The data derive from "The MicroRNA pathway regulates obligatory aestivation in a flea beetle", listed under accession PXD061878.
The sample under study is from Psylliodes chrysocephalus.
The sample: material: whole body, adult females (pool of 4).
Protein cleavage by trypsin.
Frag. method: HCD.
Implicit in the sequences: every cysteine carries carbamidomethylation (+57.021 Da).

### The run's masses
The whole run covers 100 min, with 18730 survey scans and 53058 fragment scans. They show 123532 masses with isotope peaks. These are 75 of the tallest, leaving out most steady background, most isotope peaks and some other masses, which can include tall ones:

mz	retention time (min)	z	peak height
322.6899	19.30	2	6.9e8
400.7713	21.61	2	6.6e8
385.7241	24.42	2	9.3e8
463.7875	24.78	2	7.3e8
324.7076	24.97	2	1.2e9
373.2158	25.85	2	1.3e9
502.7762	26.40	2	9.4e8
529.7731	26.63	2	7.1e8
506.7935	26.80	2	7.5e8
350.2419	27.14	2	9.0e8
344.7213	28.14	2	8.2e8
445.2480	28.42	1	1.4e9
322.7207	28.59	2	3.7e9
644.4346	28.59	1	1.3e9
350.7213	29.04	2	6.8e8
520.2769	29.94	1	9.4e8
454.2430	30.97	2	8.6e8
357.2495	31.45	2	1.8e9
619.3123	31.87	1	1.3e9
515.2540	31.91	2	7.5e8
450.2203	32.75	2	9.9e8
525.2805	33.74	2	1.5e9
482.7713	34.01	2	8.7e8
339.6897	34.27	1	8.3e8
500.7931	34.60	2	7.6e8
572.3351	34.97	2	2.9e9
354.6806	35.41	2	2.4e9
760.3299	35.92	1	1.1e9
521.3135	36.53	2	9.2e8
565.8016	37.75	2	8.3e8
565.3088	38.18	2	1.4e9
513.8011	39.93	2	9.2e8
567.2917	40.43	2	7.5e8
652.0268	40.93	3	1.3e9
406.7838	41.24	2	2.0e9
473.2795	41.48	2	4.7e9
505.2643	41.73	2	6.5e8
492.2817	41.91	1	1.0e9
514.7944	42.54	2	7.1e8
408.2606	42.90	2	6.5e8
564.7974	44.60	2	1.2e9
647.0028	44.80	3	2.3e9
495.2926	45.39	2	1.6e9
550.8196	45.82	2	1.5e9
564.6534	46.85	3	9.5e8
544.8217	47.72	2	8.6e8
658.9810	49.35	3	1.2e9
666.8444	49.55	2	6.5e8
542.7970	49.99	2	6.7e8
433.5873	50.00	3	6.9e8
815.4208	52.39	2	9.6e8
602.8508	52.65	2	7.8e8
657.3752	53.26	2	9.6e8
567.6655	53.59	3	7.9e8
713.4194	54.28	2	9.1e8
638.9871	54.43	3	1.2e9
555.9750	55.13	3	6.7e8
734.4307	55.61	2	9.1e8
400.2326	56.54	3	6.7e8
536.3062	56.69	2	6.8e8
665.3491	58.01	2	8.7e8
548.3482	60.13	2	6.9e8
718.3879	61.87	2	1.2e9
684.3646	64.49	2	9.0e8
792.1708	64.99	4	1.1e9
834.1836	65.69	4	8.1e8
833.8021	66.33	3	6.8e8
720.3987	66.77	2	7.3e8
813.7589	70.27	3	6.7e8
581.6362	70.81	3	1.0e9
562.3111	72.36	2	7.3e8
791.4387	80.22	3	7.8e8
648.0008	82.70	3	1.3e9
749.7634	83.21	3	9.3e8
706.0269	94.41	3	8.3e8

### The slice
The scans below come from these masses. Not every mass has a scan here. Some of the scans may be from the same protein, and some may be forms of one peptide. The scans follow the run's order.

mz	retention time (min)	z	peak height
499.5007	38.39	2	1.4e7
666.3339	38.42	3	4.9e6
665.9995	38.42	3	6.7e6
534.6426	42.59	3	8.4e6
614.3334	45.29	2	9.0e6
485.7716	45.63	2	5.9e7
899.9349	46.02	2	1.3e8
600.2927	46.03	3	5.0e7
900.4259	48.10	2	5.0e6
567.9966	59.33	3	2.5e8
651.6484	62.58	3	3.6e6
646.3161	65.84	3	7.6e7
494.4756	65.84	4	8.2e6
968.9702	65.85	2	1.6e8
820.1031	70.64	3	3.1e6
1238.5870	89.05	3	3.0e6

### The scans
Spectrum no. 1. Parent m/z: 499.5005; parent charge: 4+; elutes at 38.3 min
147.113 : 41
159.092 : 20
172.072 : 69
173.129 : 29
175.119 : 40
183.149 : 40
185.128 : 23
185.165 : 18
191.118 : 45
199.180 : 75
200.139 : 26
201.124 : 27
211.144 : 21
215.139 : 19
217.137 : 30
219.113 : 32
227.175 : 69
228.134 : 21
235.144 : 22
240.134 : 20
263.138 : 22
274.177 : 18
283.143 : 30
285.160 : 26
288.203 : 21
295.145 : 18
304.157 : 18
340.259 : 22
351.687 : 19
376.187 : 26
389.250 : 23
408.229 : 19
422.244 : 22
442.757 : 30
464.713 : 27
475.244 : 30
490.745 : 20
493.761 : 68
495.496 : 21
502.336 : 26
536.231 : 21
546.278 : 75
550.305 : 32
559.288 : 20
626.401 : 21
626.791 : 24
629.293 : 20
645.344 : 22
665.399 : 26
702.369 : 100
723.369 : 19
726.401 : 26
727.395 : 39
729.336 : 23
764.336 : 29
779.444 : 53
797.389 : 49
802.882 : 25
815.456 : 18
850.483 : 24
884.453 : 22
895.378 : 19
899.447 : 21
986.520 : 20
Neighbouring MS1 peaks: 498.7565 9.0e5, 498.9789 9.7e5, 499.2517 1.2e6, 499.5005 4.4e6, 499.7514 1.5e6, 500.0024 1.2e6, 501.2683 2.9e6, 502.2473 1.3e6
Assignments: 147.113 y1, 211.144 b2-NH3, 422.244 y3, 559.288 y4, 626.791 b10++, 629.293 y10++, 726.401 y6-NH3, 729.336 y12++, 802.882 y13++
Sequence: KVYFAEHFDDLAHFQK
Confidence in the match: very low, 25%
Probable second peptide in the scan: FANYLLTR (2+, m/z 499.28): 175.119 y1, 219.113 b2, 389.250 y3, 502.336 y4, 665.399 y5, 779.444 y6, 850.483 y7

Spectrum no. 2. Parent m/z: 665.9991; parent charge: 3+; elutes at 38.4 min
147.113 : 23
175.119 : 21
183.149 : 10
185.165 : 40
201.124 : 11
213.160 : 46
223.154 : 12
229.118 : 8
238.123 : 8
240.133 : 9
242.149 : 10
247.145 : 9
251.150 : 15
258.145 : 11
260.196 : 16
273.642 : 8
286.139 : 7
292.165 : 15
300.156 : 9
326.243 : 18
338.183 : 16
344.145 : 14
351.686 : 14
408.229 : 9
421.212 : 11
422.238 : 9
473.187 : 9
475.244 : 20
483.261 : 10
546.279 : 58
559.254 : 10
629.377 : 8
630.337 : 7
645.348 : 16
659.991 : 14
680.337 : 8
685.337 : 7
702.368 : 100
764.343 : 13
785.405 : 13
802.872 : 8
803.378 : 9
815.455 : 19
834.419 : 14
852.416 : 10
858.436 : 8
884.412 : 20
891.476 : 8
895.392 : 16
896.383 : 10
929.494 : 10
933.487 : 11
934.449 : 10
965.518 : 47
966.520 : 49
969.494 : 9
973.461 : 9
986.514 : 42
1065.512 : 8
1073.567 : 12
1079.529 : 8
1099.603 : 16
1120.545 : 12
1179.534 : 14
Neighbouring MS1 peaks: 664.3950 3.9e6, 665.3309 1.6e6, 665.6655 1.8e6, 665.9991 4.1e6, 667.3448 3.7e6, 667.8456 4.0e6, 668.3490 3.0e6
Assignments: 147.113 y1, 258.145 y2-NH3, 421.212 y7-NH3++, 422.238 y3, 630.337 y5, 659.991 p-NH3+++, 802.872 y13++, 803.378 y13++ M+1, 858.436 y7, 884.412 y14++, 973.461 y8, 1120.545 y9
Sequence: KVYFAEHFDDLAHFQK via the M+1 peak
Confidence in the match: fairly high, 85%

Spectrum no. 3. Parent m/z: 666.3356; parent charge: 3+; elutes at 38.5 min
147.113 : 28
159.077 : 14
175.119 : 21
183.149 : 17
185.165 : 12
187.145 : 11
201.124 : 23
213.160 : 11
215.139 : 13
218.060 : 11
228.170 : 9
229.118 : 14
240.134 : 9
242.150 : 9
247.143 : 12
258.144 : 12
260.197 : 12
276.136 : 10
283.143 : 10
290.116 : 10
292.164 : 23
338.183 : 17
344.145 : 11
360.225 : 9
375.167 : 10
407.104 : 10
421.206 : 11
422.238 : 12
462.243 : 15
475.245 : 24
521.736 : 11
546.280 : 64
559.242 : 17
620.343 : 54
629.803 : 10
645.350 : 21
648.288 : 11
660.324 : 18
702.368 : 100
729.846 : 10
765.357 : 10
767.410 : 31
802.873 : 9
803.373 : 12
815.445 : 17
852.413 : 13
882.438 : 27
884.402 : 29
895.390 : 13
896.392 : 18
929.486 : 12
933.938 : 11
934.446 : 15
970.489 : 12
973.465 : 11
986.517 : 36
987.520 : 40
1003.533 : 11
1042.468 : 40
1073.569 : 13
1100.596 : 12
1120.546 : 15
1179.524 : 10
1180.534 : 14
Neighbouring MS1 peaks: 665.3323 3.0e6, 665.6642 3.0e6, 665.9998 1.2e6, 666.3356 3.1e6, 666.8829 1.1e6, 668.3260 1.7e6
Assignments: 147.113 y1, 228.170 b2, 258.144 y2-NH3, 421.206 y7-NH3++, 422.238 y3, 802.873 y13++, 803.373 y13++ M+1, 884.402 y14++, 933.938 y15++, 934.446 y15++ M+1, 973.465 y8, 1120.546 y9
Sequence: KVYFAEHFDDLAHFQK via the M+2 peak
Confidence in the match: medium, 75%

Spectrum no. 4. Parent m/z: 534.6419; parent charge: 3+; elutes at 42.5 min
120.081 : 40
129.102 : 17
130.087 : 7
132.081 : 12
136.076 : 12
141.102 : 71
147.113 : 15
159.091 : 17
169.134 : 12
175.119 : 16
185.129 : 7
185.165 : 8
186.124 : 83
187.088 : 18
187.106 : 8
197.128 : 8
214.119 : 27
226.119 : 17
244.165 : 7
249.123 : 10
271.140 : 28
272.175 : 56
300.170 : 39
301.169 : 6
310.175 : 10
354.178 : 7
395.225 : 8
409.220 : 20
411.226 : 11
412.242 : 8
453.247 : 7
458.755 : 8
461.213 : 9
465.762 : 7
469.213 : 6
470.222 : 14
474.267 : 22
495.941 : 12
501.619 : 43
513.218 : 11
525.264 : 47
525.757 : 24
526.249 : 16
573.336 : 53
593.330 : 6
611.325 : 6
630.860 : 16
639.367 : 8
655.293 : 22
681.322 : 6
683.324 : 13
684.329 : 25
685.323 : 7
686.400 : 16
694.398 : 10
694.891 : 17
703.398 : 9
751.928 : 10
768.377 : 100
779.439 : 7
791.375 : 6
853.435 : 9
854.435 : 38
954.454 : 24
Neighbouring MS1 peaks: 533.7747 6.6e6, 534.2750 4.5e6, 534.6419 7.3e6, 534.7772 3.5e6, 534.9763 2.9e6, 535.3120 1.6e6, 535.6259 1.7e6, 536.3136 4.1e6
Assignments: 169.134 a2, 175.119 y1, 197.128 b2, 412.242 y7++, 453.247 b4, 458.755 b8++, 474.267 y4, 501.619 y13+++, 573.336 y5, 630.860 y11-NH3++, 639.367 y11++, 694.398 y12-H2O++, 694.891 y12-NH3++, 703.398 y12++, 751.928 y13++, 779.439 b7
Sequence: VPQQVLNHLVGLER
Confidence in the match: high, 99%

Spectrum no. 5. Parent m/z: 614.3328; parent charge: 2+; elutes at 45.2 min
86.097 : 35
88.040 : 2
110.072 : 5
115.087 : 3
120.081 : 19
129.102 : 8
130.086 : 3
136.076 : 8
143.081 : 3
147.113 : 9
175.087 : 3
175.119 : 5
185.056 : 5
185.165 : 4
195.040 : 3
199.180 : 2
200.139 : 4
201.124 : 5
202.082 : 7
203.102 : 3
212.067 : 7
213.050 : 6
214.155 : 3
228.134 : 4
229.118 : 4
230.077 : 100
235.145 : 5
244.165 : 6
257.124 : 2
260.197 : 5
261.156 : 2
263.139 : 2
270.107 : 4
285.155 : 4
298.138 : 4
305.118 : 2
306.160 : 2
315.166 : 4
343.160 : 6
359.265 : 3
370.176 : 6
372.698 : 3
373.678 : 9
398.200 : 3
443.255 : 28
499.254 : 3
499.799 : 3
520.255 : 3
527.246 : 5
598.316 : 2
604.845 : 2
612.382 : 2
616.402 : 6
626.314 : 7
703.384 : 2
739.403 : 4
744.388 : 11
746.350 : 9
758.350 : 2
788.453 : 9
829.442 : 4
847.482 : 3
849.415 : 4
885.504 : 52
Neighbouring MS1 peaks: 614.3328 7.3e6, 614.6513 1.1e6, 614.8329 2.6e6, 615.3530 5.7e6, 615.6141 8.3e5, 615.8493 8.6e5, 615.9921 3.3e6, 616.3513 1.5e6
Assignments: 86.097 imm. L/I, 88.040 a1, 129.102 y1-H2O, 130.086 y1-NH3, 147.113 y1, 200.139 int NL-CO, 202.082 a2, 212.067 b2-H2O, 213.050 b2-NH3, 228.134 int NL, 230.077 b2, 260.197 y2, 270.107 int PGD, 315.166 a3, 343.160 b3, 359.265 y3, 443.255 y9++, 499.799 y10++, 527.246 int PGDSGL, 616.402 y6, 788.453 y8, 885.504 y9
Sequence: DNLPGDSGLVLK
Confidence in the match: high, 99%

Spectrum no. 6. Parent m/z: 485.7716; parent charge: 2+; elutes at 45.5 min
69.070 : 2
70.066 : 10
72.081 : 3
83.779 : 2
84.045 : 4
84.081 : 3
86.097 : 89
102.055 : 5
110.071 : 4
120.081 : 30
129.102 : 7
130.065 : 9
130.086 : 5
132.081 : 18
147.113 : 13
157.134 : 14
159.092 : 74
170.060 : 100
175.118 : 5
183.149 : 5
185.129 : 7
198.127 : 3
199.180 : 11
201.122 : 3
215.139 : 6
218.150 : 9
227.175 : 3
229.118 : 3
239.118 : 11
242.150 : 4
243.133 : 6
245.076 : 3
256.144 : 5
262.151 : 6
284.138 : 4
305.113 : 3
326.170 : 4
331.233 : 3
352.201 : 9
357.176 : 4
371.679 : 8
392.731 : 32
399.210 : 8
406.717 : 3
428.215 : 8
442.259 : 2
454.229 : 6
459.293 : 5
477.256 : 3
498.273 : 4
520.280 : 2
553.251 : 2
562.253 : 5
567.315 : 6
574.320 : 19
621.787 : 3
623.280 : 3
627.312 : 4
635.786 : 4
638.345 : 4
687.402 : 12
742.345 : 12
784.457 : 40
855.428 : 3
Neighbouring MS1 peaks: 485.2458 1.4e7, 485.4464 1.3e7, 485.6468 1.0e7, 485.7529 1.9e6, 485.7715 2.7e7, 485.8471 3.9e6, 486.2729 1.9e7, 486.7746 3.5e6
Assignments: 70.066 imm. P, 72.081 imm. V, 84.045 imm. E-H2O, 84.081 imm. K-NH3, 86.097 imm. L/I, 102.055 a1, 129.102 y1-H2O, 130.086 y1-NH3, 147.113 y1, 159.092 imm. W, 215.139 a2, 243.133 b2, 477.256 p-NH3++, 567.315 b5, 638.345 b6
Sequence: EIQVPAWK
Confidence in the match: fairly high, 85%

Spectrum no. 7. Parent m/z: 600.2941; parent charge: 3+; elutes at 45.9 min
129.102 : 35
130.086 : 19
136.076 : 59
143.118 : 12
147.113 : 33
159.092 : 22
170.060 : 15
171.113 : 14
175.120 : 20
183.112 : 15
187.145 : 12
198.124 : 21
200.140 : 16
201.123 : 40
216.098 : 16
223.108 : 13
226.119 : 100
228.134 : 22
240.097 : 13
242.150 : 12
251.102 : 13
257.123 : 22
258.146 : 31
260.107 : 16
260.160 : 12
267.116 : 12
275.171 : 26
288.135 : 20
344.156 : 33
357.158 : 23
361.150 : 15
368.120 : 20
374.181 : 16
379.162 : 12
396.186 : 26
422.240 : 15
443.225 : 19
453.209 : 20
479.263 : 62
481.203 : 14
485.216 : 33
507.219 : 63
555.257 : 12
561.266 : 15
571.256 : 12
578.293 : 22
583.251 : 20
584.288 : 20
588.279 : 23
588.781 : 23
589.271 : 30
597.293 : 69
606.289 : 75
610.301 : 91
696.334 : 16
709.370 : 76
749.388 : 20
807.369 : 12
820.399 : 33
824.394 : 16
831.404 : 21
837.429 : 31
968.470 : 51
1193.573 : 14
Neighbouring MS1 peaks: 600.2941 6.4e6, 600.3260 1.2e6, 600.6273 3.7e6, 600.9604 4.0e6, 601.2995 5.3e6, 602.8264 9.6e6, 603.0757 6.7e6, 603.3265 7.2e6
Assignments: 129.102 y1-H2O, 130.086 y1-NH3, 136.076 imm. Y, 147.113 y1, 198.124 int PQ-CO, 200.140 int QV-CO, 216.098 int SQ, 223.108 a2, 226.119 int PQ, 228.134 int QV, 251.102 b2, 257.123 int QQ, 258.146 y2-NH3, 260.107 int QM, 275.171 y2, 288.135 int VMG, 344.156 int SQQ, 357.158 int PQM, 361.150 b3-H2O, 379.162 b3, 422.240 y3, 443.225 int SQQV, 479.263 y4, 485.216 int PQMQ, 507.219 b4, 578.293 a5, 584.288 int PQMQV, 588.279 b5-H2O, 588.781 y10-NH3++, 597.293 y10++, 606.289 b5, 610.301 y5, 709.370 y6, 820.399 y7-NH3, 831.404 b7, 837.429 y7, 968.470 y8, 1193.573 y10
Sequence: YSQQVPQMQVMGFQK
Confidence in the match: high, 99%

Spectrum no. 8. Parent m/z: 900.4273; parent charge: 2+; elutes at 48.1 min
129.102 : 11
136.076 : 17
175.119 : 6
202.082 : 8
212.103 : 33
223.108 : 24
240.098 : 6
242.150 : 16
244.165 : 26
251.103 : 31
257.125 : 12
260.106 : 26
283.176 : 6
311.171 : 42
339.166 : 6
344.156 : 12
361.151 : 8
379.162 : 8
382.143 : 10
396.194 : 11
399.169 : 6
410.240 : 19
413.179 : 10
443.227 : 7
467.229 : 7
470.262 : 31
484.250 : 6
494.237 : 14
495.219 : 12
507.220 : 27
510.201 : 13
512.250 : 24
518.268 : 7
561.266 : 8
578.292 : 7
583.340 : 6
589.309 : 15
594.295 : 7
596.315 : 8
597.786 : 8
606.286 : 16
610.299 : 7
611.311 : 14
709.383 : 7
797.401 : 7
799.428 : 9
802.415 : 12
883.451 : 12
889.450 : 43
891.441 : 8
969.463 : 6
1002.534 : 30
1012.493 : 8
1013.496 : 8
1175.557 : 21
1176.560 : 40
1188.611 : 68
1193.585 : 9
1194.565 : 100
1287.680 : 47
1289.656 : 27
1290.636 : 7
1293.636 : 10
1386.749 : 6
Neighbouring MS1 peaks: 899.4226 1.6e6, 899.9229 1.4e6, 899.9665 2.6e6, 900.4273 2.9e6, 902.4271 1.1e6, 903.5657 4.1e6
Against scan 7, this peptide measures about 0.98 Da heavier. Shared peaks include that scan's b2, b3, b4, b5 and y5. Moved by the same mass, divided by the ion's charge: scan 7's y8 to 969.463, y10 to 1194.565, y10++ to 597.786.
Assignments: 129.102 y1-H2O, 136.076 imm. Y, 223.108 a2, 251.103 b2, 344.156 int SQQ, 361.151 b3-H2O, 379.162 b3, 443.227 int SQQV, 507.220 b4, 578.292 a5, 597.786 y10++, 606.286 b5, 610.299 y5, 969.463 y8, 1194.565 y10, 1293.636 y11
Sequence: YSQQVPQMQ(+0.98)VMGFQK
Confidence in the match: fairly high, 85%
Alternative assignments: YSQQVPQ(+0.98)MQVMGFQK, very low, 10%
These differ only in where the modification sits.

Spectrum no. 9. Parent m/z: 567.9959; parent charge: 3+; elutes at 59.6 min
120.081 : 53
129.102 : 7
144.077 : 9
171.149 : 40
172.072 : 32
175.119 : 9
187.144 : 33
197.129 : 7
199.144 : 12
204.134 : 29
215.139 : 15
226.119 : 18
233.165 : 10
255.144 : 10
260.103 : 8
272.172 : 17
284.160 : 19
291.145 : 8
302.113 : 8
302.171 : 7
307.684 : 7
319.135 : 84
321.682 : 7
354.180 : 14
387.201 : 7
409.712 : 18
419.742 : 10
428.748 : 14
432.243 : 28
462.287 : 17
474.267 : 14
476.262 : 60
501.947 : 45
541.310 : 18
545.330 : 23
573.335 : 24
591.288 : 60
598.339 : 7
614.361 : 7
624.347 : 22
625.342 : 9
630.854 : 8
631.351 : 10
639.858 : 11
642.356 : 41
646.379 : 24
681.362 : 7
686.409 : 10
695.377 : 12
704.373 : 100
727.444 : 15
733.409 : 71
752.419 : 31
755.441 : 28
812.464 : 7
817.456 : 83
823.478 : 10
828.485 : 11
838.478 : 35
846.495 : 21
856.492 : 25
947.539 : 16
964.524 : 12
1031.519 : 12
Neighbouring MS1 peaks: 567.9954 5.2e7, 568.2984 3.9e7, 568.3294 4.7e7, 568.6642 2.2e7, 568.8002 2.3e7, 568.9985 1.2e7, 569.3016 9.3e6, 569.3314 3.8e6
Assignments: 171.149 a2, 175.119 y1, 199.144 b2, 474.267 y4, 501.947 y13+++, 573.335 y5, 630.854 y11-H2O++, 631.351 y11-NH3++, 639.858 y11++, 695.377 y12-NH3++, 752.419 y13++, 823.478 y7
Sequence: VVPQQ(+0.98)VLNHLVGLER
Confidence in the match: low, 40%
Alternative assignments: VVPQQVLN(+0.98)HLVGLER, very low, 35%
These differ only in where the modification sits.

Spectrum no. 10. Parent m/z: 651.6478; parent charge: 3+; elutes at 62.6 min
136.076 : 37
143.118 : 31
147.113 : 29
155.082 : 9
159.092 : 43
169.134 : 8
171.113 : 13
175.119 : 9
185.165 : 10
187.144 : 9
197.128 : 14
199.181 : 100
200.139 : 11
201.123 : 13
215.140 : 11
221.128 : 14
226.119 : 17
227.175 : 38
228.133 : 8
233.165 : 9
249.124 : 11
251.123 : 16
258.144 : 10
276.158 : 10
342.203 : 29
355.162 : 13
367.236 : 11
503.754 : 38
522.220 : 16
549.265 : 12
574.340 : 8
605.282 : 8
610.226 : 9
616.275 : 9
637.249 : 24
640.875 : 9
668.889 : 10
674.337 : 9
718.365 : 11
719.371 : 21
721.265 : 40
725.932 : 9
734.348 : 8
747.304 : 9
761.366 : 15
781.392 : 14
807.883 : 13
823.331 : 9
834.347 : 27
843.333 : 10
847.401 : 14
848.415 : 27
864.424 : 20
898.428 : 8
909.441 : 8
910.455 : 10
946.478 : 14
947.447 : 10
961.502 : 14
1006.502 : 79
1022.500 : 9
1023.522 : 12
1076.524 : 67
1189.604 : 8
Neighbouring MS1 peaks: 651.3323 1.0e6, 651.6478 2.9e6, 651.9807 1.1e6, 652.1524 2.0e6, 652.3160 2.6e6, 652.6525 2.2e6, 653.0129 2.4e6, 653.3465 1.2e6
Assignments: 147.113 y1, 355.162 int PQE, 503.754 y8++, 616.275 int PQEFN, 721.265 b6, 781.392 y6, 834.347 b7, 909.441 y7, 1006.502 y8
Sequence: MM(+15.99)EQGQILPQEFNMLK
Confidence in the match: medium, 65%
Alternative assignments: M(+15.99)MEQGQILPQEFNMLK, very low, 25%
These differ only in where the modification sits.
Probable second peptide in the scan: LILFDYDKVELANMNR (3+, m/z 652.01): 175.119 y1, 227.175 b2, 605.282 y5, 718.365 y6, 946.478 y8, 1189.604 y10

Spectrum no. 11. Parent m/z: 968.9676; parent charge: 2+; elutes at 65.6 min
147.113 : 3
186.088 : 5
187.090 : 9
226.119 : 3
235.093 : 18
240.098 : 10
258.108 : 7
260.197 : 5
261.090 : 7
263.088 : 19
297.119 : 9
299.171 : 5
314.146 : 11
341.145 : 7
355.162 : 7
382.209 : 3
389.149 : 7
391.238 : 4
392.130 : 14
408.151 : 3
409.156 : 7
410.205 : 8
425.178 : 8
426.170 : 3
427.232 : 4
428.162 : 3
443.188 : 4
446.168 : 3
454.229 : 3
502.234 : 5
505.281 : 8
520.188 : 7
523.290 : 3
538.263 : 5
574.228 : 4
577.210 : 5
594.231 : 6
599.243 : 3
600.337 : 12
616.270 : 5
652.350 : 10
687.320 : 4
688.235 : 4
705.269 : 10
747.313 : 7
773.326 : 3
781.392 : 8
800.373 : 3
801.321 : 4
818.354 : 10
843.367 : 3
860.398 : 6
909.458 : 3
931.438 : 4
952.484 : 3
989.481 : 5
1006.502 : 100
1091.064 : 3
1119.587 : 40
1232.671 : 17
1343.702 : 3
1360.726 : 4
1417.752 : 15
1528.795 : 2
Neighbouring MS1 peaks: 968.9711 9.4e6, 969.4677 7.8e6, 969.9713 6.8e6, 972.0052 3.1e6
Assignments: 147.113 y1, 186.088 int QG, 226.119 int PQ, 235.093 a2, 240.098 int EQ-H2O, 258.108 int EQ, 260.197 y2, 261.090 int ME, 263.088 b2, 299.171 int GQI, 314.146 int QGQ, 355.162 int PQE, 389.149 int MEQ, 391.238 y3, 392.130 b3, 427.232 int QGQI, 443.188 int EQGQ, 446.168 int MEQG, 505.281 y4, 520.188 b4, 577.210 b5, 616.270 int PQEFN, 652.350 y5, 705.269 b6, 747.313 int PQEFNM, 781.392 y6, 801.321 b7-NH3, 818.354 b7, 909.458 y7, 931.438 b8, 989.481 y8-NH3, 1006.502 y8, 1119.587 y9, 1232.671 y10, 1343.702 y11-NH3, 1360.726 y11, 1417.752 y12, 1528.795 y13-NH3
Sequence: MMEQGQILPQEFNMLK
Confidence in the match: high, 99%

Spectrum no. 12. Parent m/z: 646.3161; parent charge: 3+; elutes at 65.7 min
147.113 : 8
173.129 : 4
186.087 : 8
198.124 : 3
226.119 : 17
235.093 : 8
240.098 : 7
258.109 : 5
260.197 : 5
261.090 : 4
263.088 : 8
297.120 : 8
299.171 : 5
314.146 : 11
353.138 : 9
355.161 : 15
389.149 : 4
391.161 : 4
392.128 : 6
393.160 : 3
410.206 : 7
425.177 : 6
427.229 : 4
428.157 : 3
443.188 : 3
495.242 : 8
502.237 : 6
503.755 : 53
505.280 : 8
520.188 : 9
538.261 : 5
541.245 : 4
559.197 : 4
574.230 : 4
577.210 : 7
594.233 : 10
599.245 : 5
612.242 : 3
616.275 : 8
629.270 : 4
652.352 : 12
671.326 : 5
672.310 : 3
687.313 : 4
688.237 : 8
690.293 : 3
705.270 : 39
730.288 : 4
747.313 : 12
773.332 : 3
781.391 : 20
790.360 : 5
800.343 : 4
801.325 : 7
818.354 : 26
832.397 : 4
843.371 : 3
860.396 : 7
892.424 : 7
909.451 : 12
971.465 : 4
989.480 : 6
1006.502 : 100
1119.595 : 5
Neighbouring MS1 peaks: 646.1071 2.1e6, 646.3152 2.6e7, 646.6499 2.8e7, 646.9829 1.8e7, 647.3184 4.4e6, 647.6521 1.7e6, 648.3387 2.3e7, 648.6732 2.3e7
The same neutral mass as scan 11, in a different charge state and at about the same time. The peaks in common include scan 11's y1, y2, y4, y5, y6, y7, y8 and y9.
Assignments: 147.113 y1, 186.087 int QG, 198.124 int PQ-CO, 226.119 int PQ, 235.093 a2, 240.098 int EQ-H2O, 258.109 int EQ, 260.197 y2, 261.090 int ME, 263.088 b2, 299.171 int GQI, 314.146 int QGQ, 355.161 int PQE, 389.149 int MEQ, 391.161 int EFN, 392.128 b3, 393.160 int FNM, 427.229 int QGQI, 443.188 int EQGQ, 495.242 y8-NH3++, 503.755 y8++, 505.280 y4, 520.188 b4, 559.197 b5-H2O, 577.210 b5, 616.275 int PQEFN, 652.352 y5, 688.237 b6-NH3, 705.270 b6, 747.313 int PQEFNM, 781.391 y6, 790.360 a7, 800.343 b7-H2O, 801.325 b7-NH3, 818.354 b7, 892.424 y7-NH3, 909.451 y7, 989.480 y8-NH3, 1006.502 y8, 1119.595 y9
Sequence: MMEQGQILPQEFNMLK
Confidence in the match: high, 99%

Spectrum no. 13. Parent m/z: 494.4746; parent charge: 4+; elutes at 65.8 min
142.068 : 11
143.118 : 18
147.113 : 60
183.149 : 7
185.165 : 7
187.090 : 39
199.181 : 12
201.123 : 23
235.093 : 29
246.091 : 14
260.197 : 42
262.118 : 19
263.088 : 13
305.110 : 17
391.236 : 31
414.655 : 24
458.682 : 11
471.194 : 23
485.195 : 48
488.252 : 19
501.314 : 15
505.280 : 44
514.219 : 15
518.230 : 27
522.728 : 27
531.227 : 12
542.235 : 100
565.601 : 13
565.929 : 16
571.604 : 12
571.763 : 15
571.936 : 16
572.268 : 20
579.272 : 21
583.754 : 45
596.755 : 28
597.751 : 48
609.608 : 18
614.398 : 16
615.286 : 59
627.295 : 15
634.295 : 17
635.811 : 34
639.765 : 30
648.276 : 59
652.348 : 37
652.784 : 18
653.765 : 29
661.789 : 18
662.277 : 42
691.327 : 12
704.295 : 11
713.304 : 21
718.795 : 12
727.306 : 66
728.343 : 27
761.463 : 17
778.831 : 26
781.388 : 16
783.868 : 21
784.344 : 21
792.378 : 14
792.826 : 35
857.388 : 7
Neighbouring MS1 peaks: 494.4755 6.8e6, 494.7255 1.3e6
Relative to scan 12, the neutral mass is about 37.94 Da heavier. Shared peaks include that scan's b2, y1, y2, y4 and y5. Moved by the same mass, divided by the ion's charge: that scan's y8++ to 522.728.
Assignments: 147.113 y1, 235.093 a2, 260.197 y2, 263.088 b2, 391.236 y3, 488.252 y4-NH3, 505.280 y4, 514.219 y8-NH3++, 522.728 y8++, 579.272 y9++, 627.295 y10-NH3++, 635.811 y10++, 652.348 y5, 691.327 y11-NH3++, 728.343 y12++, 783.868 y13-NH3++, 792.378 y13++
Sequence: MMEQGQILPQEFNMLK and a calcium ion in place of two protons (+37.947 Da), position not fixed by the fragments
Confidence in the match: fairly high, 90%

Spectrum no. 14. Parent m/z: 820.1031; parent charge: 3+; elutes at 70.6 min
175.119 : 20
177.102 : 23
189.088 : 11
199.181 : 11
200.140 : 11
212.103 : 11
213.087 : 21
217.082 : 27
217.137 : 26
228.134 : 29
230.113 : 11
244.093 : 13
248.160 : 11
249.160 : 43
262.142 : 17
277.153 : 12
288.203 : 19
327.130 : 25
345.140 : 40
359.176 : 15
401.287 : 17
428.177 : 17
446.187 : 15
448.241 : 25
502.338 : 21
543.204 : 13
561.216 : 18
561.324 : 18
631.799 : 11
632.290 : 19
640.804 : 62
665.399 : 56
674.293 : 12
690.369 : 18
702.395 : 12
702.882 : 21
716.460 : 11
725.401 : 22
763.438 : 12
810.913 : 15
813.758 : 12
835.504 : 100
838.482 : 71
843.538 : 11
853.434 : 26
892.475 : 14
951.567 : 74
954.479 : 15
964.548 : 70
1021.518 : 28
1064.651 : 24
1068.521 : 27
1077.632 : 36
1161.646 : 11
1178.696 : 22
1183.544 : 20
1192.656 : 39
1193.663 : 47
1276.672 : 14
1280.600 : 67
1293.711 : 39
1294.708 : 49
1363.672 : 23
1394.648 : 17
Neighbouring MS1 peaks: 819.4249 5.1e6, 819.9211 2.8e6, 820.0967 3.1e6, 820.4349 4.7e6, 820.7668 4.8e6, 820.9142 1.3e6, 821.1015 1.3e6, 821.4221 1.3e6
Assignments: 262.142 y2, 327.130 int NPD, 428.177 int PDNT, 448.241 y4, 561.324 y5, 631.799 y11-H2O++, 632.290 y11-NH3++, 640.804 y11++, 690.369 y6, 725.401 b6, 810.913 y14++, 838.482 b7, 853.434 y7, 951.567 b8, 954.479 y8, 1064.651 b9, 1068.521 y9, 1178.696 b10, 1183.544 y10, 1280.600 y11, 1394.648 y12
Sequence: LPHLYTLILNPDNTYEISVDK
Confidence in the match: high, 99%

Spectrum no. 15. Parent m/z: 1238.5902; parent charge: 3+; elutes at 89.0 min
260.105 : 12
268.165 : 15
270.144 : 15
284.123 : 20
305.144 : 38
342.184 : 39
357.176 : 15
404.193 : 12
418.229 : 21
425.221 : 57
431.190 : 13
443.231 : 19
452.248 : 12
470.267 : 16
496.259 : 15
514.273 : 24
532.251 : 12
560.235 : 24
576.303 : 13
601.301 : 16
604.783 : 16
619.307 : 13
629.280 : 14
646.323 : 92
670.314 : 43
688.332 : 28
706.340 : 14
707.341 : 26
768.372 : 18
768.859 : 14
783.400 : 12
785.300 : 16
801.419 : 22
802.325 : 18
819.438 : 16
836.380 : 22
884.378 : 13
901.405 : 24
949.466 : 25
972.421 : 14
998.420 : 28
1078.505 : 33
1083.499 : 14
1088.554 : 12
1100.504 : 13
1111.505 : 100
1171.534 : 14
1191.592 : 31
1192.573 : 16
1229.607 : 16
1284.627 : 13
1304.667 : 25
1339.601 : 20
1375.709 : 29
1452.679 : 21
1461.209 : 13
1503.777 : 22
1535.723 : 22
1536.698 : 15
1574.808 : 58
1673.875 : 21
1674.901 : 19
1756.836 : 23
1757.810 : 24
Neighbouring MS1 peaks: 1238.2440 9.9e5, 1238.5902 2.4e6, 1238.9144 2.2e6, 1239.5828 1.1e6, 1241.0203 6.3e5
Assignments: 270.144 b3-H2O, 305.144 y3, 342.184 int LPM, 357.176 b4-H2O, 404.193 int QFQ, 418.229 y4, 443.231 int PMLT, 470.267 b5-H2O, 532.251 y5-NH3, 646.323 y6, 688.332 b7-H2O, 706.340 b7, 707.341 b7 M+1, 801.419 b8-H2O, 819.438 b8, 1088.554 b11-H2O, 1756.836 y16
Sequence: SLSSLSMISSIEWMQFQPPAEHSYSELPMLTAN via the M+2 peak
Confidence in the match: low, 60%

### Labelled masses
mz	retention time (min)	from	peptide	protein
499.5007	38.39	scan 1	KVYFAEHFDDLAHFQK (only a guess)	Calnexin (A0A9P0CJI2), if the peptide is right
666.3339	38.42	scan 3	KVYFAEHFDDLAHFQK via the M+2 peak (uncertain)	Calnexin (A0A9P0CJI2), if the peptide is right
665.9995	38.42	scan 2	KVYFAEHFDDLAHFQK via the M+1 peak	Calnexin (A0A9P0CJI2)
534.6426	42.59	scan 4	VPQQVLNHLVGLER	Uncharacterized protein (A0A9P0CJC7)
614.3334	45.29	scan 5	DNLPGDSGLVLK	Calnexin (A0A9P0CJI2)
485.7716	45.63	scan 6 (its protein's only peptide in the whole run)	EIQVPAWK	Uncharacterized protein (A0A9P0GE08) (rests on one peptide)
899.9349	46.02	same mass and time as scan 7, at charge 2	YSQQVPQMQVMGFQK	Uncharacterized protein (A0A9P0CJC7)
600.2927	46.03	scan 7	YSQQVPQMQVMGFQK	Uncharacterized protein (A0A9P0CJC7)
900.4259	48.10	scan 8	YSQQVPQMQ(+0.98)VMGFQK (site uncertain)	Uncharacterized protein (A0A9P0CJC7)
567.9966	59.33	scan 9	VVPQQ(+0.98)VLNHLVGLER (only a guess)	Uncharacterized protein (A0A9P0CJC7), if the peptide is right
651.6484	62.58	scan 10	MM(+15.99)EQGQILPQEFNMLK (site uncertain)	Uncharacterized protein (A0A9P0CJC7)
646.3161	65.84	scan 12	MMEQGQILPQEFNMLK	Uncharacterized protein (A0A9P0CJC7)
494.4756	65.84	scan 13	MMEQGQILPQEFNMLK and a calcium ion in place of two protons (+37.947 Da), position not fixed by the fragments	Uncharacterized protein (A0A9P0CJC7)
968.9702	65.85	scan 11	MMEQGQILPQEFNMLK	Uncharacterized protein (A0A9P0CJC7)
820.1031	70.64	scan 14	LPHLYTLILNPDNTYEISVDK	Calnexin (A0A9P0CJI2)
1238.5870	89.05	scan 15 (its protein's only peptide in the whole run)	SLSSLSMISSIEWMQFQPPAEHSYSELPMLTAN via the M+2 peak (uncertain)	cox1, if the peptide is right (rests on one peptide)

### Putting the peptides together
- Scans 2, 5 and 14: 3 peptides of Calnexin (PSYICH_LOCUS1713, A0A9P0CJI2). These scans cover residues 52-67, 98-109 and 221-241 of its 582 residues. Scans 1 and 3 may belong here too.
- Scans 4, 7, 8, 10, 11, 12 and 13: 3 peptides of Uncharacterized protein (PSYICH_LOCUS1754, A0A9P0CJC7). These scans cover residues 279-293 and 424-453 of its 466 residues. Scan 9 may belong here too.